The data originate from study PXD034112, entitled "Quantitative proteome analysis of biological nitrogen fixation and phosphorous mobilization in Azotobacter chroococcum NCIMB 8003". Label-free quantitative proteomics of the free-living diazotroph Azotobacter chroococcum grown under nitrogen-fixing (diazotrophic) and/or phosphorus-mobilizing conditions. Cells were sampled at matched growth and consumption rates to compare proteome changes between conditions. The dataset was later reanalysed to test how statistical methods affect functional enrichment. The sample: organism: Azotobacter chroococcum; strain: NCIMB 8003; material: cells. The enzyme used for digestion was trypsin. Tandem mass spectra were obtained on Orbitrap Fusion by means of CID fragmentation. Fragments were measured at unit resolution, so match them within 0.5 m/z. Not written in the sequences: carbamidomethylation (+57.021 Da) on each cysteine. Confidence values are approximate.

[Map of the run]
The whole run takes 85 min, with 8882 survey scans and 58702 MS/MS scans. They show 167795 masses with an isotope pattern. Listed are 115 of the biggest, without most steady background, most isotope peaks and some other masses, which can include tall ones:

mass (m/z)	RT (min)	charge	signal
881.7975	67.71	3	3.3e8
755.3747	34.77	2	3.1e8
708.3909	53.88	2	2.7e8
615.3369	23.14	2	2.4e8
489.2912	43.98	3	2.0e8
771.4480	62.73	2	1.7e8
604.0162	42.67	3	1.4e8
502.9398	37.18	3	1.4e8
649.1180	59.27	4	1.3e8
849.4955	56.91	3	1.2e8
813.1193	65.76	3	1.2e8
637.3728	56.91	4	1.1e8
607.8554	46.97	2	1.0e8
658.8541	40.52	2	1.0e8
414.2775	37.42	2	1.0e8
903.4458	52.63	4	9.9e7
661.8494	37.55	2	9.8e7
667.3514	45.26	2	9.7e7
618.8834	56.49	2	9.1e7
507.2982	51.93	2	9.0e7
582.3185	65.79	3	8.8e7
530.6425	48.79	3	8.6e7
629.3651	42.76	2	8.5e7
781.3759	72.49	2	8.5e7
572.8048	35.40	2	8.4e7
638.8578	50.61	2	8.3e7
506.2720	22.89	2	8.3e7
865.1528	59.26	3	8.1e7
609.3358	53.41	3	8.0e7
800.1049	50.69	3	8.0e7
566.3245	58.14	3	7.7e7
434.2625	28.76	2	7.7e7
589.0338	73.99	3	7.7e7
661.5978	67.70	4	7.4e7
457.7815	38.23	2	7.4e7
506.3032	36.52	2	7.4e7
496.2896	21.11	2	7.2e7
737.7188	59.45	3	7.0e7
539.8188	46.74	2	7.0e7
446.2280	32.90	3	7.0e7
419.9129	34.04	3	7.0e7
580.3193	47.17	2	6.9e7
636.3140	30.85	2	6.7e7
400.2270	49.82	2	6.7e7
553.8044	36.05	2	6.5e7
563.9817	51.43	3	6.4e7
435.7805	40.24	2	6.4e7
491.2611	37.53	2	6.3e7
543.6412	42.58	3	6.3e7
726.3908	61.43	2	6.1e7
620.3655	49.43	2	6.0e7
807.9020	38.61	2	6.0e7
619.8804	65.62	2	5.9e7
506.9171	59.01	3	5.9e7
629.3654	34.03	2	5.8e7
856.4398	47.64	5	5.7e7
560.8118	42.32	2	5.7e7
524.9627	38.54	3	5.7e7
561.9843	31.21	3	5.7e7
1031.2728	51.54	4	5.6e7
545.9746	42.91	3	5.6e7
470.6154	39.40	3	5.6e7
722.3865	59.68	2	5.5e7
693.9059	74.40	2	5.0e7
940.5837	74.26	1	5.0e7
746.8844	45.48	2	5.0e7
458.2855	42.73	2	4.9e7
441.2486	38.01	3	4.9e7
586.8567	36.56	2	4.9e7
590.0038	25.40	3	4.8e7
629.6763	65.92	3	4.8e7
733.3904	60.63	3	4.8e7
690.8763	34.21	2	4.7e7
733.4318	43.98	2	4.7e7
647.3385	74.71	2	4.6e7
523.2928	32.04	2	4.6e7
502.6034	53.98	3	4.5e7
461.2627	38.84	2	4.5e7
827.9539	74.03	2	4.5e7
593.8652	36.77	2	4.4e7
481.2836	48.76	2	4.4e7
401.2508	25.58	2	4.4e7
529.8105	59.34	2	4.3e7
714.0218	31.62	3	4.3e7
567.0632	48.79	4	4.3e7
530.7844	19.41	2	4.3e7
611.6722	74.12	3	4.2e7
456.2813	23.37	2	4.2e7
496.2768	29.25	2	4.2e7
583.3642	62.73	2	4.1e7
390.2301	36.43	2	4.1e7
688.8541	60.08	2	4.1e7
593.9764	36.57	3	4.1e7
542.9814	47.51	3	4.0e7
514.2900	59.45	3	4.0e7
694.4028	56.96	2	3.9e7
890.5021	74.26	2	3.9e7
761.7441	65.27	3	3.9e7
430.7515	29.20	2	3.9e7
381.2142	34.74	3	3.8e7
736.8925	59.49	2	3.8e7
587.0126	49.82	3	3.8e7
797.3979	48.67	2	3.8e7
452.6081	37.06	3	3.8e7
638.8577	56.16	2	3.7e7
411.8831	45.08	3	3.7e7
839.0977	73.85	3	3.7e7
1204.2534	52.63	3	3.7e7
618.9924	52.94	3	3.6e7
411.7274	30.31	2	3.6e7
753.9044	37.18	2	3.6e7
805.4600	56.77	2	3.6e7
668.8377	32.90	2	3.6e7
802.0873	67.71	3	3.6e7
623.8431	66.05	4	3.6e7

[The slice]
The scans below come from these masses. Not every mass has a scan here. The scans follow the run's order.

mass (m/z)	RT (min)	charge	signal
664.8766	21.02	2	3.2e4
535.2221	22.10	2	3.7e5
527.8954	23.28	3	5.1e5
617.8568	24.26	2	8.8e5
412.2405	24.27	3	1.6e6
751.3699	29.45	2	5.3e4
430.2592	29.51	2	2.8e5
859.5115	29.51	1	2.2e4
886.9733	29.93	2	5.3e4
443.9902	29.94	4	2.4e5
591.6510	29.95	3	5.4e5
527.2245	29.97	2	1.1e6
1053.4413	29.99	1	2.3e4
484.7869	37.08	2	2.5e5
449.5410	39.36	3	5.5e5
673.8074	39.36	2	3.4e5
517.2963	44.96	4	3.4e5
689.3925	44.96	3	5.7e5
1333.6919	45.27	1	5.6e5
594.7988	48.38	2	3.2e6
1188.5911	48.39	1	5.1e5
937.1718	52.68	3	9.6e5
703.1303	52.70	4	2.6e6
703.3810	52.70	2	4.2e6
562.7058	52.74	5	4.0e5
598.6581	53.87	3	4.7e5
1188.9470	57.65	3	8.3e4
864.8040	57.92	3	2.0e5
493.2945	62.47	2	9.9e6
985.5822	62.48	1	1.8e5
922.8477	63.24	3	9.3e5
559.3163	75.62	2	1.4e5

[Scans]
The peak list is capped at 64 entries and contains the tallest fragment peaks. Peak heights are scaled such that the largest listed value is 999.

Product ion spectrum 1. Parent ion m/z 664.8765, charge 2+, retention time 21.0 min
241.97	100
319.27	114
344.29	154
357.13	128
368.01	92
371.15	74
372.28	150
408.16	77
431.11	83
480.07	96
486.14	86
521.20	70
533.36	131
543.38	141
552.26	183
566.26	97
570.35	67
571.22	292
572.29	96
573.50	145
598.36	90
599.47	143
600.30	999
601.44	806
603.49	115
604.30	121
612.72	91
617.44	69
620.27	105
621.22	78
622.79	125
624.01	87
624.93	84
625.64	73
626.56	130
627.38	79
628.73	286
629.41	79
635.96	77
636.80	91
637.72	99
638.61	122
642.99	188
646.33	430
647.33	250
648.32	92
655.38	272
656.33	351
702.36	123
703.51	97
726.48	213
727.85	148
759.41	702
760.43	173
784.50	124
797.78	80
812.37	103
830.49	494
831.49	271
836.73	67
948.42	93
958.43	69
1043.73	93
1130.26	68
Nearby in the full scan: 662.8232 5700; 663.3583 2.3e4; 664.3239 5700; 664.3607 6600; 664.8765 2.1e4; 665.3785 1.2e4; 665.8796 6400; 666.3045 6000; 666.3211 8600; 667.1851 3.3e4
Interpreted peaks:
- 371.15: b4+
- 480.07: y9++
- 552.26: b6-H2O+
- 570.35: b6+
- 603.49: y5+
- 656.33: precursor-H2O++
- 702.36: y6+
- 726.48: b8+
- 759.41: y7+
- 760.43: y7+ isotope
- 830.49: y8+
- 831.49: y8+ isotope
- 958.43: y9+
Peptide: LAGEKAGVAQTQR
Confidence in the match: highly likely, 95%

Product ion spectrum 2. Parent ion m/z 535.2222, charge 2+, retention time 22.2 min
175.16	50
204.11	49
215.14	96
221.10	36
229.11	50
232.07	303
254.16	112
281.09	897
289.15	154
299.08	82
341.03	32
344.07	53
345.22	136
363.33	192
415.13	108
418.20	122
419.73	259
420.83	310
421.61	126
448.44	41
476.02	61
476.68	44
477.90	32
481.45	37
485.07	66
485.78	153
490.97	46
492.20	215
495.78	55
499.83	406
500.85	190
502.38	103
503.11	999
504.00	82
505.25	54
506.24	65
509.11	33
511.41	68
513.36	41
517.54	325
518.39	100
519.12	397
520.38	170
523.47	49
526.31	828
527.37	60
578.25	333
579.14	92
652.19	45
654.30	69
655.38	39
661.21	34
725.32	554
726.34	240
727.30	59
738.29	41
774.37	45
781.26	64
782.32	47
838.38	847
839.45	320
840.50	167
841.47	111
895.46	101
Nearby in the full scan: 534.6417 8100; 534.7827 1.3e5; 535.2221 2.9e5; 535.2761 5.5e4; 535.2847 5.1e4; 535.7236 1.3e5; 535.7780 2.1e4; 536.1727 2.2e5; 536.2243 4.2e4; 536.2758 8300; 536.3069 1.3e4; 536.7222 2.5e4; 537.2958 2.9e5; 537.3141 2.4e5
Interpreted peaks:
- 175.16: y1+
- 204.11: a2+
- 215.14: y2-NH3+
- 232.07: b2+ or y2+
- 289.15: y3+
- 345.22: b3+
- 363.33: y6++
- 418.20: y4+
- 419.73: y7++
- 492.20: b4+
- 499.83: y8++
- 526.31: precursor-H2O++
- 578.25: y5+
- 579.14: y5+ isotope
- 652.19: b5+
- 725.32: y6+
- 726.34: y6+ isotope
- 781.26: b6+
- 838.38: y7+
- 839.45: y7+ isotope
- 895.46: b8+
Peptide: ACLM[Oxidation]CEGGR
Confidence in the match: almost certain, 99%

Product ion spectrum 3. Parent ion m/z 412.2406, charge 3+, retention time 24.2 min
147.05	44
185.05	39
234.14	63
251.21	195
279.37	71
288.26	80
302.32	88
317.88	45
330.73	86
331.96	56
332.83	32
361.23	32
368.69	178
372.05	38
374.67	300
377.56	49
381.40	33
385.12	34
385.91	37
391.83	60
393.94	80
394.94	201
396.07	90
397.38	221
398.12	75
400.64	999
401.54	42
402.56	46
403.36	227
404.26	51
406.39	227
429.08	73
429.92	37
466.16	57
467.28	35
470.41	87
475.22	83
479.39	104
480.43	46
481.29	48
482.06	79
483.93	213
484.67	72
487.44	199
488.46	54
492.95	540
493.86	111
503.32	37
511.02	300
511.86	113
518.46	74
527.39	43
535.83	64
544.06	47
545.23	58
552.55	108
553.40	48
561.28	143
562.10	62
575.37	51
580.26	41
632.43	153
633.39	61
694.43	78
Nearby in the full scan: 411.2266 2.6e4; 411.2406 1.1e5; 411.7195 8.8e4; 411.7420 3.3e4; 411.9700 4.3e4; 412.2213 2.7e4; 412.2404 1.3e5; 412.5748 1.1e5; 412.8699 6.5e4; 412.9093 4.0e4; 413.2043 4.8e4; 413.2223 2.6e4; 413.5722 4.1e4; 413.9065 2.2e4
Interpreted peaks:
- 147.05: y1+
- 251.21: b2+
- 288.26: y5++
- 302.32: b5++
- 330.73: b6++
- 361.23: y3+
- 374.67: y10+++
- 406.39: precursor-H2O+++
- 466.16: b4+
- 479.39: b9-H2O++
- 483.93: y9-H2O++
- 492.95: y9++
- 561.28: y10++
- 575.37: y5+
- 632.43: y6+
- 633.39: y6+ isotope
Peptide: LHTNHGTITLK
Confidence in the match: almost certain, 99%

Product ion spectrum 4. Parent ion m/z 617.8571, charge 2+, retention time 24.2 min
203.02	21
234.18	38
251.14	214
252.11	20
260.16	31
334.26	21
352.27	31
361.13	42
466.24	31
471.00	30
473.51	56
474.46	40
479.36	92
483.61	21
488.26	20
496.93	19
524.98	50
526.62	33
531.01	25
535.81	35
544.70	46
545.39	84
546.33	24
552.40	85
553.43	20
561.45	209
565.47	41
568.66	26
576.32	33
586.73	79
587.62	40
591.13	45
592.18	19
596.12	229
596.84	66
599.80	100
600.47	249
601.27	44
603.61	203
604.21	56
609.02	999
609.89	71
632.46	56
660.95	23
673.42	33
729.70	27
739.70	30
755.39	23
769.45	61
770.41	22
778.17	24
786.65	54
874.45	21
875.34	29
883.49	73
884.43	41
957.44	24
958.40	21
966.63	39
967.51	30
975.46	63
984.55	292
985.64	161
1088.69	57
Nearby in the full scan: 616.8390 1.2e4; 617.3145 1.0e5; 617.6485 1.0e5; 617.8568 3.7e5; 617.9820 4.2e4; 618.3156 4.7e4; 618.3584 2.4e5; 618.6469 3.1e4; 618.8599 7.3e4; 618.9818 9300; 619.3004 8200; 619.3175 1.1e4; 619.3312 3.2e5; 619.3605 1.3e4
The same neutral mass as scan 3, at another charge and at about the same time. The peaks in common include that scan's b2+, b4+, y3+, y6+ and y10++.
Interpreted peaks:
- 251.14: b2+
- 260.16: y2+
- 334.26: b3-H2O+
- 352.27: b3+
- 361.13: y3+
- 466.24: b4+
- 479.36: b9-H2O++
- 552.40: y10-H2O++
- 561.45: y10++
- 609.02: precursor-H2O++
- 632.46: y6+
- 769.45: y7+
- 770.41: y7+ isotope
- 874.45: b8+
- 883.49: y8+
- 884.43: y8+ isotope
- 957.44: b9-H2O+
- 966.63: y9-H2O+
- 975.46: b9+
- 984.55: y9+
- 985.64: y9+ isotope
- 1088.69: b10+
Peptide: LHTNHGTITLK
Confidence in the match: almost certain, 99%

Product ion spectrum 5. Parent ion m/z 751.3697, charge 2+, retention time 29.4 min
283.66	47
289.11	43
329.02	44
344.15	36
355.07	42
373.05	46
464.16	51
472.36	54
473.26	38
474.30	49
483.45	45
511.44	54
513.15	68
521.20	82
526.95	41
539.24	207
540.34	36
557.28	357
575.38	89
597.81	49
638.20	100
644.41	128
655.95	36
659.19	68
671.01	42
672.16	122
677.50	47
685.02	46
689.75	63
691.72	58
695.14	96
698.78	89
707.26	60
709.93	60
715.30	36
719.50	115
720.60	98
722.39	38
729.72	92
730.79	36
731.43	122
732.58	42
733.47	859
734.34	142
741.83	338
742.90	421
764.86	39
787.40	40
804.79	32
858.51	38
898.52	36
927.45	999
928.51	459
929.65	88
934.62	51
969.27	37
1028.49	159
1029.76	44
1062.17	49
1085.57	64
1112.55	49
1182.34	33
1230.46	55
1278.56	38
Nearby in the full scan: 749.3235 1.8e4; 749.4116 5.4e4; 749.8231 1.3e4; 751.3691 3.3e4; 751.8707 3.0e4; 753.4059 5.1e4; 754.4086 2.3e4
Interpreted peaks:
- 355.07: b4-H2O+
- 373.05: b4+
- 474.30: b5+
- 557.28: b6-H2O+
- 575.38: b6+
- 644.41: y6+
- 672.16: b7+
- 715.30: y7+
- 787.40: b8+
- 858.51: b9+
- 927.45: y9+
- 928.51: y9+ isotope
- 1028.49: y10+
- 1112.55: y11-NH3+
- 1230.46: y12+
Peptide: AEATTTPN[Deamidated]APAATER
Confidence in the match: almost certain, 98%

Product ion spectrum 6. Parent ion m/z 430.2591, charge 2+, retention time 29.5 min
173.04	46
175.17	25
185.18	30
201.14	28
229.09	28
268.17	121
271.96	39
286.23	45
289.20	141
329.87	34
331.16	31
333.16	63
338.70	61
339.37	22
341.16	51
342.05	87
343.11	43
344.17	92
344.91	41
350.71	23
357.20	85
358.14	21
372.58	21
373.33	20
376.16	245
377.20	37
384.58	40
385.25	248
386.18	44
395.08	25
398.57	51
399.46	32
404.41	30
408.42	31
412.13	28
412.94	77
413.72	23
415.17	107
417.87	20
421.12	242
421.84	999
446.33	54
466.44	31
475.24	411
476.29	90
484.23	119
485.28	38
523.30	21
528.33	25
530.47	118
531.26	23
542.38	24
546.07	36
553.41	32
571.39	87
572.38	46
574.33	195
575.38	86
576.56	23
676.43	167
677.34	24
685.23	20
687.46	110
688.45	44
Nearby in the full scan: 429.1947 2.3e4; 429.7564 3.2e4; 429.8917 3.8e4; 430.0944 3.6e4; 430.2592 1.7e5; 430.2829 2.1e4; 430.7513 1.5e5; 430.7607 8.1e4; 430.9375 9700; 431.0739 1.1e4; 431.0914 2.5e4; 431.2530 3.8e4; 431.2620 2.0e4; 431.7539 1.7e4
Interpreted peaks:
- 173.04: b2+
- 175.17: y1+
- 268.17: b3-H2O+
- 286.23: b3+
- 289.20: y3+
- 344.17: y7++
- 357.20: a4+
- 376.16: y4+
- 377.20: y4+ isotope
- 385.25: b4+
- 386.18: b4+ isotope
- 421.12: precursor-H2O++
- 475.24: y5+
- 476.29: y5+ isotope
- 484.23: b5+
- 485.28: b5+ isotope
- 553.41: b6-H2O+
- 571.39: b6+
- 574.33: y6+
- 575.38: y6+ isotope
- 687.46: y7+
- 688.45: y7+ isotope
Peptide: ATLVVSGGR
Confidence in the match: almost certain, 99%

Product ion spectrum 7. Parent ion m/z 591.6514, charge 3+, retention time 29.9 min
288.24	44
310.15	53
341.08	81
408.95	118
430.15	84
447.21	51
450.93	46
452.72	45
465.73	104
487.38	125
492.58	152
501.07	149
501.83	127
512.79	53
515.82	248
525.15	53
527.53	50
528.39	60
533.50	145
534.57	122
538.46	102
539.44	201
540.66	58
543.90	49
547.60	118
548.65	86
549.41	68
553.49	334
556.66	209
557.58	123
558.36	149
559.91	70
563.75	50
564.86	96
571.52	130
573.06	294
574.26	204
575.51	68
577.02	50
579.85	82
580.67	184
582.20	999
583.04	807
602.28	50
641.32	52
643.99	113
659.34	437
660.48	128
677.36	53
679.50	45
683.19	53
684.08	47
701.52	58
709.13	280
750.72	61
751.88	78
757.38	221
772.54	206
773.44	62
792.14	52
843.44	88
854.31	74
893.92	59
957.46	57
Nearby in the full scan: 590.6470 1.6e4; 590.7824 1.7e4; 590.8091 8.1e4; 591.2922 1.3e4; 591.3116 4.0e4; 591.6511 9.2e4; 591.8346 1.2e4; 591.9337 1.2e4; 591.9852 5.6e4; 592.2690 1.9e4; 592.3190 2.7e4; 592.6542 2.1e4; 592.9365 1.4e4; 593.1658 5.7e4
Interpreted peaks:
- 288.24: y2+
- 408.95: b7++
- 465.73: b8++
- 487.38: y4+
- 515.82: y14+++
- 553.49: y15+++
- 602.28: y5+
- 641.32: y6-H2O+
- 643.99: b12++
- 659.34: y6+
- 660.48: y6+ isotope
- 709.13: y13++
- 772.54: y7+
- 773.44: y7+ isotope
- 843.44: y8+
- 957.46: y9+
Peptide: DLKHNAHNALGDAQLR
Confidence in the match: almost certain, 99%

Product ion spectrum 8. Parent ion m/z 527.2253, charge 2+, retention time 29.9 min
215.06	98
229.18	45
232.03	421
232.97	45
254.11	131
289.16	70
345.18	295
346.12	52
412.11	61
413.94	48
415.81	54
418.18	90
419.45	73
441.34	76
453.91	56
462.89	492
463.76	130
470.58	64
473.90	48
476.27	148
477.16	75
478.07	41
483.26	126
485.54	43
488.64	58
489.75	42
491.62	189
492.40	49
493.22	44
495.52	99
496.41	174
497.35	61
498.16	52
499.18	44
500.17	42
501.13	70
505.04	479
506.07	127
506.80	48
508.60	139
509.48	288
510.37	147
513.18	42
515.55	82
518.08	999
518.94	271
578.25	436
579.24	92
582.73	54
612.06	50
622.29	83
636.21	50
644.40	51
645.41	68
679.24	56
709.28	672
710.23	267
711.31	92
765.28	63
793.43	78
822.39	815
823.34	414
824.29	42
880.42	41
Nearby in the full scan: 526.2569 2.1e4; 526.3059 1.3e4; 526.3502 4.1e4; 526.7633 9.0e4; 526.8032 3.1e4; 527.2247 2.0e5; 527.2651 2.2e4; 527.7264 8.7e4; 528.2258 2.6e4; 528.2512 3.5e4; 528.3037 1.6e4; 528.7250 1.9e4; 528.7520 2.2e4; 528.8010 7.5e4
Relative to scan 2, the neutral mass is about 15.99 Da lighter. Shared peaks include scan 2's b3+, y3+, y4+ and y5+. Shifted by that mass: scan 2's b4+ to 476.27, b5+ to 636.21, b6+ to 765.28, y6+ to 709.28, y7+ to 822.39.
Interpreted peaks:
- 215.06: y2-NH3+ or b2-NH3+
- 232.03: b2+ or y2+
- 289.16: y3+
- 345.18: b3+
- 418.18: y4+
- 476.27: b4+
- 491.62: y8++
- 518.08: precursor-H2O++
- 578.25: y5+
- 579.24: y5+ isotope
- 636.21: b5+
- 709.28: y6+
- 710.23: y6+ isotope
- 765.28: b6+
- 822.39: y7+
- 823.34: y7+ isotope
Peptide: ACLMCEGGR
Confidence in the match: almost certain, 99%

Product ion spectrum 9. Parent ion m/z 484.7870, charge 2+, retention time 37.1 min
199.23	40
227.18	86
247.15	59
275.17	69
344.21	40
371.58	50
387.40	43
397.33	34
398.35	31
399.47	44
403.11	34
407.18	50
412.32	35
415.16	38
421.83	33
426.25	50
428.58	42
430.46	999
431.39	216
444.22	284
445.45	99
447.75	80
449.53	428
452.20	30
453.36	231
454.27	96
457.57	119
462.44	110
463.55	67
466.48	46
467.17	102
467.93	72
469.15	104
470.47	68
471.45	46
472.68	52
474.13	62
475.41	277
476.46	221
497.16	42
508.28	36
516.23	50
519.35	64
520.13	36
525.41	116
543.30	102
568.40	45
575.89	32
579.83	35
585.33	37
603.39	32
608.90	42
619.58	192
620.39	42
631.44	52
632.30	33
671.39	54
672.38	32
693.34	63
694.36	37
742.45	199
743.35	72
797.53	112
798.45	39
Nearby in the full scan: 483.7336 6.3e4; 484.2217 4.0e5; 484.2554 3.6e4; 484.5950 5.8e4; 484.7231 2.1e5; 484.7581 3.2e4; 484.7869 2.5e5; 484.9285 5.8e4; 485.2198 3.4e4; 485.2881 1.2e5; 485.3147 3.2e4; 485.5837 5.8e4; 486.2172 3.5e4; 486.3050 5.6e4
Interpreted peaks:
- 199.23: a2+
- 227.18: b2+
- 444.22: y4+
- 508.28: b5-NH3+
- 525.41: b5+
- 543.30: y5+
- 671.39: y6+
- 742.45: y7+
- 743.35: y7+ isotope
Peptide: LLAQVGPDR
Confidence in the match: almost certain, 99%

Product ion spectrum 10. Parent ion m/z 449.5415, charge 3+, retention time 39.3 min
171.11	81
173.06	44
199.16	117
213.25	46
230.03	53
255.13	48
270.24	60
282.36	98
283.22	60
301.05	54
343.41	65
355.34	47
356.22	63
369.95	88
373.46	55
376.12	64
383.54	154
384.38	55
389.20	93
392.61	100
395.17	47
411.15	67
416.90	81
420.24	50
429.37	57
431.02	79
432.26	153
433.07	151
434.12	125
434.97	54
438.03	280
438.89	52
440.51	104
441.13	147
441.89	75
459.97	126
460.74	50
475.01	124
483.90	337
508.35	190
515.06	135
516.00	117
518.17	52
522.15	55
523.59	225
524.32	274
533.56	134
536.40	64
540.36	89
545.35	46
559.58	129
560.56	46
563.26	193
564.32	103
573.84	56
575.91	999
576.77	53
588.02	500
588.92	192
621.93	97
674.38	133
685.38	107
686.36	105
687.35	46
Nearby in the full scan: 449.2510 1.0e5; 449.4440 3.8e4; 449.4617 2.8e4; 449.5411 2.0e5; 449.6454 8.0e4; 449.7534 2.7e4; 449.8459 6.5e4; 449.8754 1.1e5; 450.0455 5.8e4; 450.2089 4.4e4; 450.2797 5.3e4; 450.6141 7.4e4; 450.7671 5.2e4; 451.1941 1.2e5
Interpreted peaks:
- 173.06: b2+
- 230.03: b3+
- 282.36: y4++
- 301.05: b4+
- 392.61: b8++ or y10+++
- 459.97: y7++
- 545.35: y4-H2O+
- 559.58: y9++
- 563.26: y4+
- 588.02: y10++
Peptide: DGGAQHFADCLR
Confidence in the match: almost certain, 98%

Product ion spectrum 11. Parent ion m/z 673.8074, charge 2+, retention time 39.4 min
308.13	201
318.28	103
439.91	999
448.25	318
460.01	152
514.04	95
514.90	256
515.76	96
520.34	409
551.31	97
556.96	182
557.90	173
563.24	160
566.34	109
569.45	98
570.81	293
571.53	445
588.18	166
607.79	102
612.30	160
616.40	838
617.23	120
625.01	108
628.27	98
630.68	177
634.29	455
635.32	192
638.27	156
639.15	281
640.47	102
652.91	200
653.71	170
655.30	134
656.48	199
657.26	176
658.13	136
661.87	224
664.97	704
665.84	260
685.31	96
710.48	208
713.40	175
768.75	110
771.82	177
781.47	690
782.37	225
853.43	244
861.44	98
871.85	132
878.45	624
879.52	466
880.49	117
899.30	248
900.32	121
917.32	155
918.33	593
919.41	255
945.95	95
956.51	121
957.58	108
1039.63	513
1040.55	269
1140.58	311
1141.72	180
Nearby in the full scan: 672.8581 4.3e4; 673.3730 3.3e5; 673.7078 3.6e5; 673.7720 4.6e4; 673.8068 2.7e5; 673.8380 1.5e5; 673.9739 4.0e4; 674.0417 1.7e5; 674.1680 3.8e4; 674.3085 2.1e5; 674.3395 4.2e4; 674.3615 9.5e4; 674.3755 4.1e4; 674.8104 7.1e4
Interpreted peaks:
- 448.25: y3+
- 563.24: y4+
- 566.34: b6+
- 616.40: y11++
- 634.29: y5+
- 635.32: y5+ isotope
- 664.97: precursor-H2O++
- 713.40: b7+
- 781.47: y6+
- 782.37: y6+ isotope
- 899.30: b9+
- 900.32: b9+ isotope
- 918.33: y7+
- 919.41: y7+ isotope
Peptide: DGGAQHFADCLR
Confidence in the match: almost certain, 98%

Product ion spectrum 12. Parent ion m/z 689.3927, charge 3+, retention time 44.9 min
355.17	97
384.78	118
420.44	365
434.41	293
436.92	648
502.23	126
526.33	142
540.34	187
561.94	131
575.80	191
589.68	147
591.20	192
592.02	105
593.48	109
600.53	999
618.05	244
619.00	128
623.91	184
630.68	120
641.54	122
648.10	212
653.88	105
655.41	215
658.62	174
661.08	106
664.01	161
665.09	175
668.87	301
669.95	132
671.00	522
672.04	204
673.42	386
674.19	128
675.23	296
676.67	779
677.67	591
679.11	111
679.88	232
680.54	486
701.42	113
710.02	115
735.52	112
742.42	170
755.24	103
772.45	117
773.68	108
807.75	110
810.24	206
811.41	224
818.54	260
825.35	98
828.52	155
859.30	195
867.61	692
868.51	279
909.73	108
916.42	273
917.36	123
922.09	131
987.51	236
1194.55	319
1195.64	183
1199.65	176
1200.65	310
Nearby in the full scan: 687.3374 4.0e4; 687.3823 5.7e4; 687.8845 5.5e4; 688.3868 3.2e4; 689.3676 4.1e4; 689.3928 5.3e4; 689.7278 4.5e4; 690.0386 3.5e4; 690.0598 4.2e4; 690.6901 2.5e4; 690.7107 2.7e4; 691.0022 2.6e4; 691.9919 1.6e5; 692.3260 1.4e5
Interpreted peaks:
- 384.78: b7++
- 434.41: b8++
- 540.34: b10++
- 575.80: b11++
- 600.53: y12++
- 648.10: b13++
- 655.41: b6+
- 701.42: y6+
- 772.45: y7+
- 859.30: y8+
- 867.61: b8+
- 868.51: b8+ isotope
- 916.42: y9+
- 917.36: y9+ isotope
- 987.51: y10+
- 1199.65: y12+
Peptide: RLKEAGIVPDAGSANAVLER
Confidence in the match: highly likely, 90%

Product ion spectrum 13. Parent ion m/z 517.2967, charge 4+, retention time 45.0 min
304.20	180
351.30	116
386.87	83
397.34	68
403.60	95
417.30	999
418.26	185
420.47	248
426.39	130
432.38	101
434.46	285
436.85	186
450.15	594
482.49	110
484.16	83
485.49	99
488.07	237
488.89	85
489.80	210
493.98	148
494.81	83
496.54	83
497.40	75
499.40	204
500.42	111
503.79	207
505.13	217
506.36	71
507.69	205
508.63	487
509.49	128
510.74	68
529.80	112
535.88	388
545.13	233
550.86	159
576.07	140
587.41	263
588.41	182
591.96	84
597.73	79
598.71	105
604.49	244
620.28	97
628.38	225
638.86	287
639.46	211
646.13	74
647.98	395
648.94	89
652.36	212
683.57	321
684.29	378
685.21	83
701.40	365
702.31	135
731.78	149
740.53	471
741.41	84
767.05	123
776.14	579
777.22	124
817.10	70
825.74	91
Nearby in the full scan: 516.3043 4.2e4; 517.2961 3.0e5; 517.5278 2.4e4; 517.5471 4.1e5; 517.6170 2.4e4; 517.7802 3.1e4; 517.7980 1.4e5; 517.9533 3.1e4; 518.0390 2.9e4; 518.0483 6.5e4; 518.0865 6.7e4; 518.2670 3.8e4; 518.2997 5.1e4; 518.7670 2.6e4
Same neutral mass as scan 12, in a different charge state and at about the same time. The peaks in common include that scan's b8++, b11++, b13++ and y6+.
Interpreted peaks:
- 304.20: y2+
- 417.30: y3+
- 418.26: y3+ isotope
- 434.46: b8++
- 576.07: b11++
- 587.41: y5+
- 604.49: b12++
- 647.98: b13++
- 683.57: b14++
- 701.40: y6+
- 702.31: y6+ isotope
- 740.53: b15++
- 776.14: b16++
- 825.74: b17++
Peptide: RLKEAGIVPDAGSANAVLER
Confidence in the match: almost certain, 99%

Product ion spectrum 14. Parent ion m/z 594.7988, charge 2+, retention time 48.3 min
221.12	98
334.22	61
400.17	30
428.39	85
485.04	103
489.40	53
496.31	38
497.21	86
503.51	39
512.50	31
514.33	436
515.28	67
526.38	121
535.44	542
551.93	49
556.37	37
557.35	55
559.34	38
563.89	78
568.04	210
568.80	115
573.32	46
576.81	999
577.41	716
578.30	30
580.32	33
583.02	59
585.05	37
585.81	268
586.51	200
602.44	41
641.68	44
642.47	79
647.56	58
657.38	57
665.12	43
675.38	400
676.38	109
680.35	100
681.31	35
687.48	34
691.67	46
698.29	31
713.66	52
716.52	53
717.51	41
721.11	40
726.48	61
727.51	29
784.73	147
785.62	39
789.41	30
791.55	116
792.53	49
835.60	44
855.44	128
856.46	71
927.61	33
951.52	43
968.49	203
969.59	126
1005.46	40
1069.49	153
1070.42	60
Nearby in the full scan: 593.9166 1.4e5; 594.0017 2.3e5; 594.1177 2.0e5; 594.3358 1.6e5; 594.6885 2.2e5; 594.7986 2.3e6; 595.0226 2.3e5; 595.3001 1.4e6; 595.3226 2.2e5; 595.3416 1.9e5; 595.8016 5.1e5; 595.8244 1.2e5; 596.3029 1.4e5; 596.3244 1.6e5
Interpreted peaks:
- 221.12: y2+
- 334.22: y3+
- 400.17: b4+
- 496.31: b5-H2O+
- 497.21: b5-NH3+
- 514.33: b5+
- 515.28: b5+ isotope
- 585.81: precursor-H2O++
- 657.38: y6-H2O+
- 675.38: y6+
- 676.38: y6+ isotope
- 726.48: b7+
- 727.51: b7+ isotope
- 789.41: y7+
- 855.44: b8+
- 856.46: b8+ isotope
- 951.52: b9-NH3+
- 968.49: b9+
- 969.59: b9+ isotope
- 1069.49: b10+
- 1070.42: b10+ isotope
Peptide: ALTNNPDELTT
Confidence in the match: almost certain, 99%

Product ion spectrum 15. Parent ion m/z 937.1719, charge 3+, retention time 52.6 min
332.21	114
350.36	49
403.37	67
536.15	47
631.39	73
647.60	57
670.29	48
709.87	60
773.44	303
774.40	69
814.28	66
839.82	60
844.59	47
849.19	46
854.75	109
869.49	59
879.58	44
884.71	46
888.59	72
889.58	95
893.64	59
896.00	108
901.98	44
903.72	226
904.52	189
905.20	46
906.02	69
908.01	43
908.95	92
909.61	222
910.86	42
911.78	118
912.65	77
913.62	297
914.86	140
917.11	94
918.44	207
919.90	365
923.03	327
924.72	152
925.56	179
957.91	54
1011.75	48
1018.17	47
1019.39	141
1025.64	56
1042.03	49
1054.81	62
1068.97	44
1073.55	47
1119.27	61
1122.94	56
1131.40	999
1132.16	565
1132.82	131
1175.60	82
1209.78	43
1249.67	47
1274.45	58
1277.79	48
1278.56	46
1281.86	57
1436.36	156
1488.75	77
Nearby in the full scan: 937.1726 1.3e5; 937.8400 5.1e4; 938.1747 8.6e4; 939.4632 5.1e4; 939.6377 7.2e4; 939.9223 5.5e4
Interpreted peaks:
- 332.21: b3-H2O+
- 350.36: b3+
- 631.39: y6+
- 773.44: y8+
- 774.40: y8+ isotope
- 854.75: y23+++
- 888.59: y9+
- 903.72: y24+++ or b15-NH3++
- 908.95: y16-H2O++
- 911.78: b15++
- 918.44: y16++
- 1018.17: y18++
- 1019.39: b17++
- 1054.81: b18++
- 1131.40: y20++
- 1249.67: y12+
Peptide: TFTAKPETVKRDWYVVDAAGQTLGR
Confidence in the match: highly likely, 90%

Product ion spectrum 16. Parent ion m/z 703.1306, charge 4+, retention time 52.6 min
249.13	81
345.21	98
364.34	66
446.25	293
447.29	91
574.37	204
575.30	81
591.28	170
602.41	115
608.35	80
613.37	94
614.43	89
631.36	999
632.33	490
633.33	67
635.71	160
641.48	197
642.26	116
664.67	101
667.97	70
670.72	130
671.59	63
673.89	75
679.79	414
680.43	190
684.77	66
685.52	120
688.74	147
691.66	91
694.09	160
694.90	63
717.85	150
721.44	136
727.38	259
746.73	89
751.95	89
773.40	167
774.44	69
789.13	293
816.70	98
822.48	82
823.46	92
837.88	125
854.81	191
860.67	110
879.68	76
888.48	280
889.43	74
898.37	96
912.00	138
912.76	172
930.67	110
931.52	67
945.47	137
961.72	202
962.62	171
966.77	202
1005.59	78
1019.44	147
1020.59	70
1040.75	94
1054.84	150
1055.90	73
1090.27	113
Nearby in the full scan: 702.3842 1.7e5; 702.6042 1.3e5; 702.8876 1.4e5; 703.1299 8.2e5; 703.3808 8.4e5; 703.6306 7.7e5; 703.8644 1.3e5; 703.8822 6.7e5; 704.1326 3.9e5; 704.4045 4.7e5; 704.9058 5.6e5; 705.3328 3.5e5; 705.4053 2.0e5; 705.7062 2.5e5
Same neutral mass as scan 15, at another charge and at about the same time. Shared peaks include scan 15's b15++, b18++, y6+, y8+ and y9+.
Interpreted peaks:
- 249.13: b2+
- 345.21: y3+
- 446.25: y4+
- 447.29: y4+ isotope
- 574.37: y5+
- 575.30: y5+ isotope
- 613.37: y6-H2O+
- 631.36: y6+
- 632.33: y6+ isotope
- 679.79: b17+++
- 773.40: y8+
- 774.44: y8+ isotope
- 888.48: y9+
- 889.43: y9+ isotope
- 912.00: b15++
- 961.72: b16++
- 1054.84: b18++
- 1090.27: b19++
Peptide: TFTAKPETVKRDWYVVDAAGQTLGR
Confidence in the match: highly likely, 90%

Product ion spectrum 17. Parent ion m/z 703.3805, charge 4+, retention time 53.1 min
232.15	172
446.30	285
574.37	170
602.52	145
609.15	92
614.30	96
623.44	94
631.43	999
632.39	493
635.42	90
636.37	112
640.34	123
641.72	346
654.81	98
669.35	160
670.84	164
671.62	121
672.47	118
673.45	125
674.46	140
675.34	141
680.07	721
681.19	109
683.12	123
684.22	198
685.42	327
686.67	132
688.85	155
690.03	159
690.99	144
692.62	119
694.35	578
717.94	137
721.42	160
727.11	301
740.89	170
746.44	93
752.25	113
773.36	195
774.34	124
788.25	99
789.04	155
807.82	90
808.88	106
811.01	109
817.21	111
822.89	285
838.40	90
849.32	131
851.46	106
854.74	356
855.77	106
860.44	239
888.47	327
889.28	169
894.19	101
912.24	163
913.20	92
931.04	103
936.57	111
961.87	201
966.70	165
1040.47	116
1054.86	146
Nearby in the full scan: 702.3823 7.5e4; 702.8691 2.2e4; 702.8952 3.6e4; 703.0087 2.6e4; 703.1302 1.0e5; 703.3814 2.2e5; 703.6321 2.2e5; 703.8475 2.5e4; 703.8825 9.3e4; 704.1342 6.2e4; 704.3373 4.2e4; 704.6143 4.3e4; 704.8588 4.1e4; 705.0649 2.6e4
Interpreted peaks:
- 232.15: y2+
- 446.30: y4+
- 574.37: y5+
- 614.30: y6-NH3+
- 631.43: y6+
- 632.39: y6+ isotope
- 641.72: b16+++
- 680.07: b17+++
- 685.42: y7-NH3+
- 727.11: b19+++
- 773.36: y8+
- 774.34: y8+ isotope
- 854.74: y23+++
- 888.47: y9+
- 889.28: y9+ isotope
- 912.24: b15++
- 1054.86: b18++
Peptide: TFTAKPETVKRDWYVVDAAGQTLGR selected as M+1
Confidence in the match: highly likely, 90%

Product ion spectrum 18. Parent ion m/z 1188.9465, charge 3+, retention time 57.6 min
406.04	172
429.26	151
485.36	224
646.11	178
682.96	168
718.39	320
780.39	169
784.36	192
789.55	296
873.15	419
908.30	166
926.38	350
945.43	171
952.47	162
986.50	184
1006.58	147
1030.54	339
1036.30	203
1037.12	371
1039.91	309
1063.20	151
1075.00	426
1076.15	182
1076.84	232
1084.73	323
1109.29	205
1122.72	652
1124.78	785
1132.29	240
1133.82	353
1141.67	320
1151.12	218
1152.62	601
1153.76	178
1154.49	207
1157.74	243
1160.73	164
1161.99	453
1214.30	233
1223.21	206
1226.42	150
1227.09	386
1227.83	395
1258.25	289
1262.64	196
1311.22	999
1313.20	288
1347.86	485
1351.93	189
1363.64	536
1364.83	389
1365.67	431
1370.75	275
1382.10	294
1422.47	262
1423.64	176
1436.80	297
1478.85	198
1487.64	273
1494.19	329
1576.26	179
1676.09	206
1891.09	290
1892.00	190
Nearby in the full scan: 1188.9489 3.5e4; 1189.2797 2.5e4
Interpreted peaks: none
Peptide: no reliable match

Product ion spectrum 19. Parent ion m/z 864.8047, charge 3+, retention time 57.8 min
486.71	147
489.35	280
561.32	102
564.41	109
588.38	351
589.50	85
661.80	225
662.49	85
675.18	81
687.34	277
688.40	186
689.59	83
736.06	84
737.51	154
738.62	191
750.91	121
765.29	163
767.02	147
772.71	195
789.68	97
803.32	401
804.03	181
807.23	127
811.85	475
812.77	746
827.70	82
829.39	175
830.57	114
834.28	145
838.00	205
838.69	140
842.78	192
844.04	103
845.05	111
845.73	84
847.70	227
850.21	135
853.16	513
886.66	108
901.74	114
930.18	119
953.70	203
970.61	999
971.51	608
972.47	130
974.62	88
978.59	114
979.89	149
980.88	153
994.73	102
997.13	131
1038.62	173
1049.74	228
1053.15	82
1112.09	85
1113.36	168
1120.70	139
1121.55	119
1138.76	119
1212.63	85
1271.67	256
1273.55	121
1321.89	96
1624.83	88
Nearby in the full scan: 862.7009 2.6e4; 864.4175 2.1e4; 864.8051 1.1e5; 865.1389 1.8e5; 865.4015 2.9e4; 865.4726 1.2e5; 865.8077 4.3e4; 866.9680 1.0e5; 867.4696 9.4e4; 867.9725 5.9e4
Interpreted peaks:
- 489.35: y4+
- 588.38: y5+
- 589.50: y5+ isotope
- 687.34: y6+
- 737.51: b7+
- 738.62: b15-H2O++
- 772.71: y15++
- 811.85: b16++
- 953.70: b19++
- 970.61: y9+
- 971.51: y9+ isotope
- 978.59: b9+
- 1049.74: b10+
- 1120.70: b11+
- 1121.55: b11+ isotope
- 1271.67: y12+
- 1321.89: b13+
Peptide: AVEAPLRQIAANSGDEPSVVVNEVK
Confidence in the match: highly likely, 90%

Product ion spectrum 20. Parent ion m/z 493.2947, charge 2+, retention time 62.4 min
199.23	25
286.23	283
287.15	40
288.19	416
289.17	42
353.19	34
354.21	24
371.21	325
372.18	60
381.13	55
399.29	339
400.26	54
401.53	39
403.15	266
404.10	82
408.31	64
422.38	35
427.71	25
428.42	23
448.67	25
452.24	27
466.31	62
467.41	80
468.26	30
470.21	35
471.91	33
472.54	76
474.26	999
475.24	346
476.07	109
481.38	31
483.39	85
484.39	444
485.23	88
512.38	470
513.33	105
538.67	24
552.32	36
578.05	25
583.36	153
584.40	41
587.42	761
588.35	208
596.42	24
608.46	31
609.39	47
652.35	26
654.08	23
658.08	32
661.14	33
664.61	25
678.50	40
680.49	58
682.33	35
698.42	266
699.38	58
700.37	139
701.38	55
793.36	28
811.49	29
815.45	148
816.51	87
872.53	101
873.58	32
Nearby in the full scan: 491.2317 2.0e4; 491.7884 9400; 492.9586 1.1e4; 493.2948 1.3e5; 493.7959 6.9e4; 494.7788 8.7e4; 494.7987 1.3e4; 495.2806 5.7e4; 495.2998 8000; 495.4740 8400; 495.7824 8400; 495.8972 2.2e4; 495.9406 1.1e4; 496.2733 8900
Interpreted peaks:
- 286.23: b3+
- 288.19: y2+
- 399.29: b4+
- 400.26: b4+ isotope
- 403.15: y3+
- 404.10: y3+ isotope
- 408.31: y7++
- 474.26: y4+
- 475.24: y4+ isotope
- 484.39: precursor-H2O++
- 512.38: b5+
- 513.33: b5+ isotope
- 583.36: b6+
- 584.40: b6+ isotope
- 587.42: y5+
- 588.35: y5+ isotope
- 698.42: b7+
- 699.38: b7+ isotope
- 700.37: y6+
- 701.38: y6+ isotope
- 811.49: b8+
- 815.45: y7+
- 816.51: y7+ isotope
- 872.53: y8+
- 873.58: y8+ isotope
Peptide: LGDLLADIR
Confidence in the match: almost certain, 99%

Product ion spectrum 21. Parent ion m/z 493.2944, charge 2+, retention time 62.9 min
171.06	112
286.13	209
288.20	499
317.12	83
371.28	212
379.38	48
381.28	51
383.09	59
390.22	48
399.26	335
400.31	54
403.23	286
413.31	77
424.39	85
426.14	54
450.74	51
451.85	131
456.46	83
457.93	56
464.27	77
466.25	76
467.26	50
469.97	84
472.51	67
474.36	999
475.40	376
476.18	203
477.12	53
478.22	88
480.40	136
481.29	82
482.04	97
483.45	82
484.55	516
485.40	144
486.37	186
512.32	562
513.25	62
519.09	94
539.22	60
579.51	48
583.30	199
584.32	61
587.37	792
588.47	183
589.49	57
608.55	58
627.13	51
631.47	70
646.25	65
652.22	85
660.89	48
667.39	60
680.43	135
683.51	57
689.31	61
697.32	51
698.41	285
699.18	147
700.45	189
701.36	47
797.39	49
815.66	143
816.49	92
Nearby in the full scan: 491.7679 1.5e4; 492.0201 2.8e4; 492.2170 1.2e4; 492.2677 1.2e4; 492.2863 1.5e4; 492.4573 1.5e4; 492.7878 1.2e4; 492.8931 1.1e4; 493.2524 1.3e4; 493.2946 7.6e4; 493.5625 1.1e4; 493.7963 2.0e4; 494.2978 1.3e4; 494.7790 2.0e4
The same precursor as scan 20. Recurring here: that scan's b5+, b6+, b7+, y2+, y3+, y4+, y5+ and y6+.
Interpreted peaks:
- 171.06: b2+
- 286.13: b3+
- 288.20: y2+
- 371.28: a4+
- 381.28: b4-H2O+
- 399.26: b4+
- 400.31: b4+ isotope
- 403.23: y3+
- 474.36: y4+
- 475.40: y4+ isotope
- 484.55: precursor-H2O++
- 512.32: b5+
- 513.25: b5+ isotope
- 583.30: b6+
- 584.32: b6+ isotope
- 587.37: y5+
- 588.47: y5+ isotope
- 680.43: b7-H2O+
- 683.51: y6-NH3+
- 698.41: b7+
- 700.45: y6+
- 701.36: y6+ isotope
- 797.39: y7-H2O+
Peptide: LGDLLADIR
Confidence in the match: almost certain, 99%

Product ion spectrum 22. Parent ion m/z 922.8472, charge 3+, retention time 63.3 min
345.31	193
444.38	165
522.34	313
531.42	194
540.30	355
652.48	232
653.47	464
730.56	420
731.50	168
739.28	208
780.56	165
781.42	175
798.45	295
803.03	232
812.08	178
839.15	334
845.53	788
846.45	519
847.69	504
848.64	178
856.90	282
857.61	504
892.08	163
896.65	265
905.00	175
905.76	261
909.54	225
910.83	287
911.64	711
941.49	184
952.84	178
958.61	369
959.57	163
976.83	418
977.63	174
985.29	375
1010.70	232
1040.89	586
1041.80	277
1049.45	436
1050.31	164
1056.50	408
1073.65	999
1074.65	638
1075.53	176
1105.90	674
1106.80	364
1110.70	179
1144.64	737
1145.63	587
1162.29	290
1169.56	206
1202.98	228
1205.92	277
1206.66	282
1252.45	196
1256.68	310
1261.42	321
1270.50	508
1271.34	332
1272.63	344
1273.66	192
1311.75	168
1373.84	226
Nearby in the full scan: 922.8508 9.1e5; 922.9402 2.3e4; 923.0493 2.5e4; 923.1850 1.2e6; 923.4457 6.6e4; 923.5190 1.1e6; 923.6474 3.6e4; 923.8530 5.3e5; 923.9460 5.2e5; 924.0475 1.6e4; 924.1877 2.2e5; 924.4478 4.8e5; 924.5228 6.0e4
Interpreted peaks:
- 345.31: y3+
- 444.38: y4+
- 531.42: y5+
- 540.30: b5-NH3+
- 652.48: b6-H2O+
- 730.56: y7+
- 731.50: y7+ isotope
- 780.56: b7-H2O+
- 781.42: b7-NH3+
- 798.45: b7+
- 803.03: b14-H2O++
- 812.08: b14++
- 845.53: y8+
- 846.45: y8+ isotope
- 856.90: y16++
- 905.00: b16++
- 909.54: b8-NH3+
- 941.49: y9-NH3+
- 958.61: y9+
- 959.57: y9+ isotope
- 985.29: y18++
- 1049.45: y19++
- 1073.65: y10+
- 1074.65: y10+ isotope
- 1105.90: y20++
- 1144.64: y11+
- 1145.63: y11+ isotope
- 1162.29: b21++ or y21++
- 1205.92: y22++
- 1252.45: b23-H2O++
- 1261.42: b23++
- 1270.50: y23++
- 1272.63: y12+
- 1273.66: y12+ isotope
- 1373.84: y13+
Peptide: QVESLLQQKPELTQADLDQASVVVK
Confidence in the match: almost certain, 99%

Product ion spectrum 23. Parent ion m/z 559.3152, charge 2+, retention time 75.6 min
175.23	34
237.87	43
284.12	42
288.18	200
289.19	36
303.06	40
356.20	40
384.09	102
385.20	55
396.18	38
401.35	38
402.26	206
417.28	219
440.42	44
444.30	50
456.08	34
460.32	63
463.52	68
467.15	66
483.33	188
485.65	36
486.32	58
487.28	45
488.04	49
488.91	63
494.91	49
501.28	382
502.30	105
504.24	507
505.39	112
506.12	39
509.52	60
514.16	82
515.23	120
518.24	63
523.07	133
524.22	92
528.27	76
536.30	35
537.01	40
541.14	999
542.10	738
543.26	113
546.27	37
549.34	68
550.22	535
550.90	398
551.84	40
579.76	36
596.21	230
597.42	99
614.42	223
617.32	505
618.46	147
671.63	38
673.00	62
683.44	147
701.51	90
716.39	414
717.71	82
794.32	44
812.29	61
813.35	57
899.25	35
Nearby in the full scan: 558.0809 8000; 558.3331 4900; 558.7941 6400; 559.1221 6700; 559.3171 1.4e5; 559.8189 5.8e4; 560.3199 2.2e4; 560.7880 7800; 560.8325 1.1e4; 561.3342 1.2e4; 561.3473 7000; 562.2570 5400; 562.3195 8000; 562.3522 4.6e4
Interpreted peaks: none
Peptide: no confident match

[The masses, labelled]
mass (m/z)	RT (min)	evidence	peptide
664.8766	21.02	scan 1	LAGEKAGVAQTQR
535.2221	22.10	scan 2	ACLM[Oxidation]CEGGR
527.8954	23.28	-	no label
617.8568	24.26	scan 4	LHTNHGTITLK
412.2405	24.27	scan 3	LHTNHGTITLK
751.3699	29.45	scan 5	AEATTTPN[Deamidated]APAATER
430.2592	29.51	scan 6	ATLVVSGGR
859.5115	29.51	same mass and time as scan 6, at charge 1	ATLVVSGGR
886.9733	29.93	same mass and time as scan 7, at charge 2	DLKHNAHNALGDAQLR
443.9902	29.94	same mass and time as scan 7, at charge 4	DLKHNAHNALGDAQLR
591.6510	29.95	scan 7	DLKHNAHNALGDAQLR
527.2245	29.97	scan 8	ACLMCEGGR
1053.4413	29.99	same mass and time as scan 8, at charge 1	ACLMCEGGR
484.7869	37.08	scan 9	LLAQVGPDR
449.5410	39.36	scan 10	DGGAQHFADCLR
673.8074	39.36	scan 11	DGGAQHFADCLR
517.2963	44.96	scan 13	RLKEAGIVPDAGSANAVLER
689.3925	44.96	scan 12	RLKEAGIVPDAGSANAVLER
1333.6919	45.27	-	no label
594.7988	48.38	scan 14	ALTNNPDELTT
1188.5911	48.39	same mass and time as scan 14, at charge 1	ALTNNPDELTT
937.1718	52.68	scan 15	TFTAKPETVKRDWYVVDAAGQTLGR
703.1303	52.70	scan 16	TFTAKPETVKRDWYVVDAAGQTLGR
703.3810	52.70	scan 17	TFTAKPETVKRDWYVVDAAGQTLGR selected as M+1
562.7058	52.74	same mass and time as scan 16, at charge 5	TFTAKPETVKRDWYVVDAAGQTLGR
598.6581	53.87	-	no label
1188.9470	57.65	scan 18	no label
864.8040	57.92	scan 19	AVEAPLRQIAANSGDEPSVVVNEVK
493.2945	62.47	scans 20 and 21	LGDLLADIR
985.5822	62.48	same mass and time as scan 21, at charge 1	LGDLLADIR
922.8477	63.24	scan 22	QVESLLQQKPELTQADLDQASVVVK
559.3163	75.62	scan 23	no label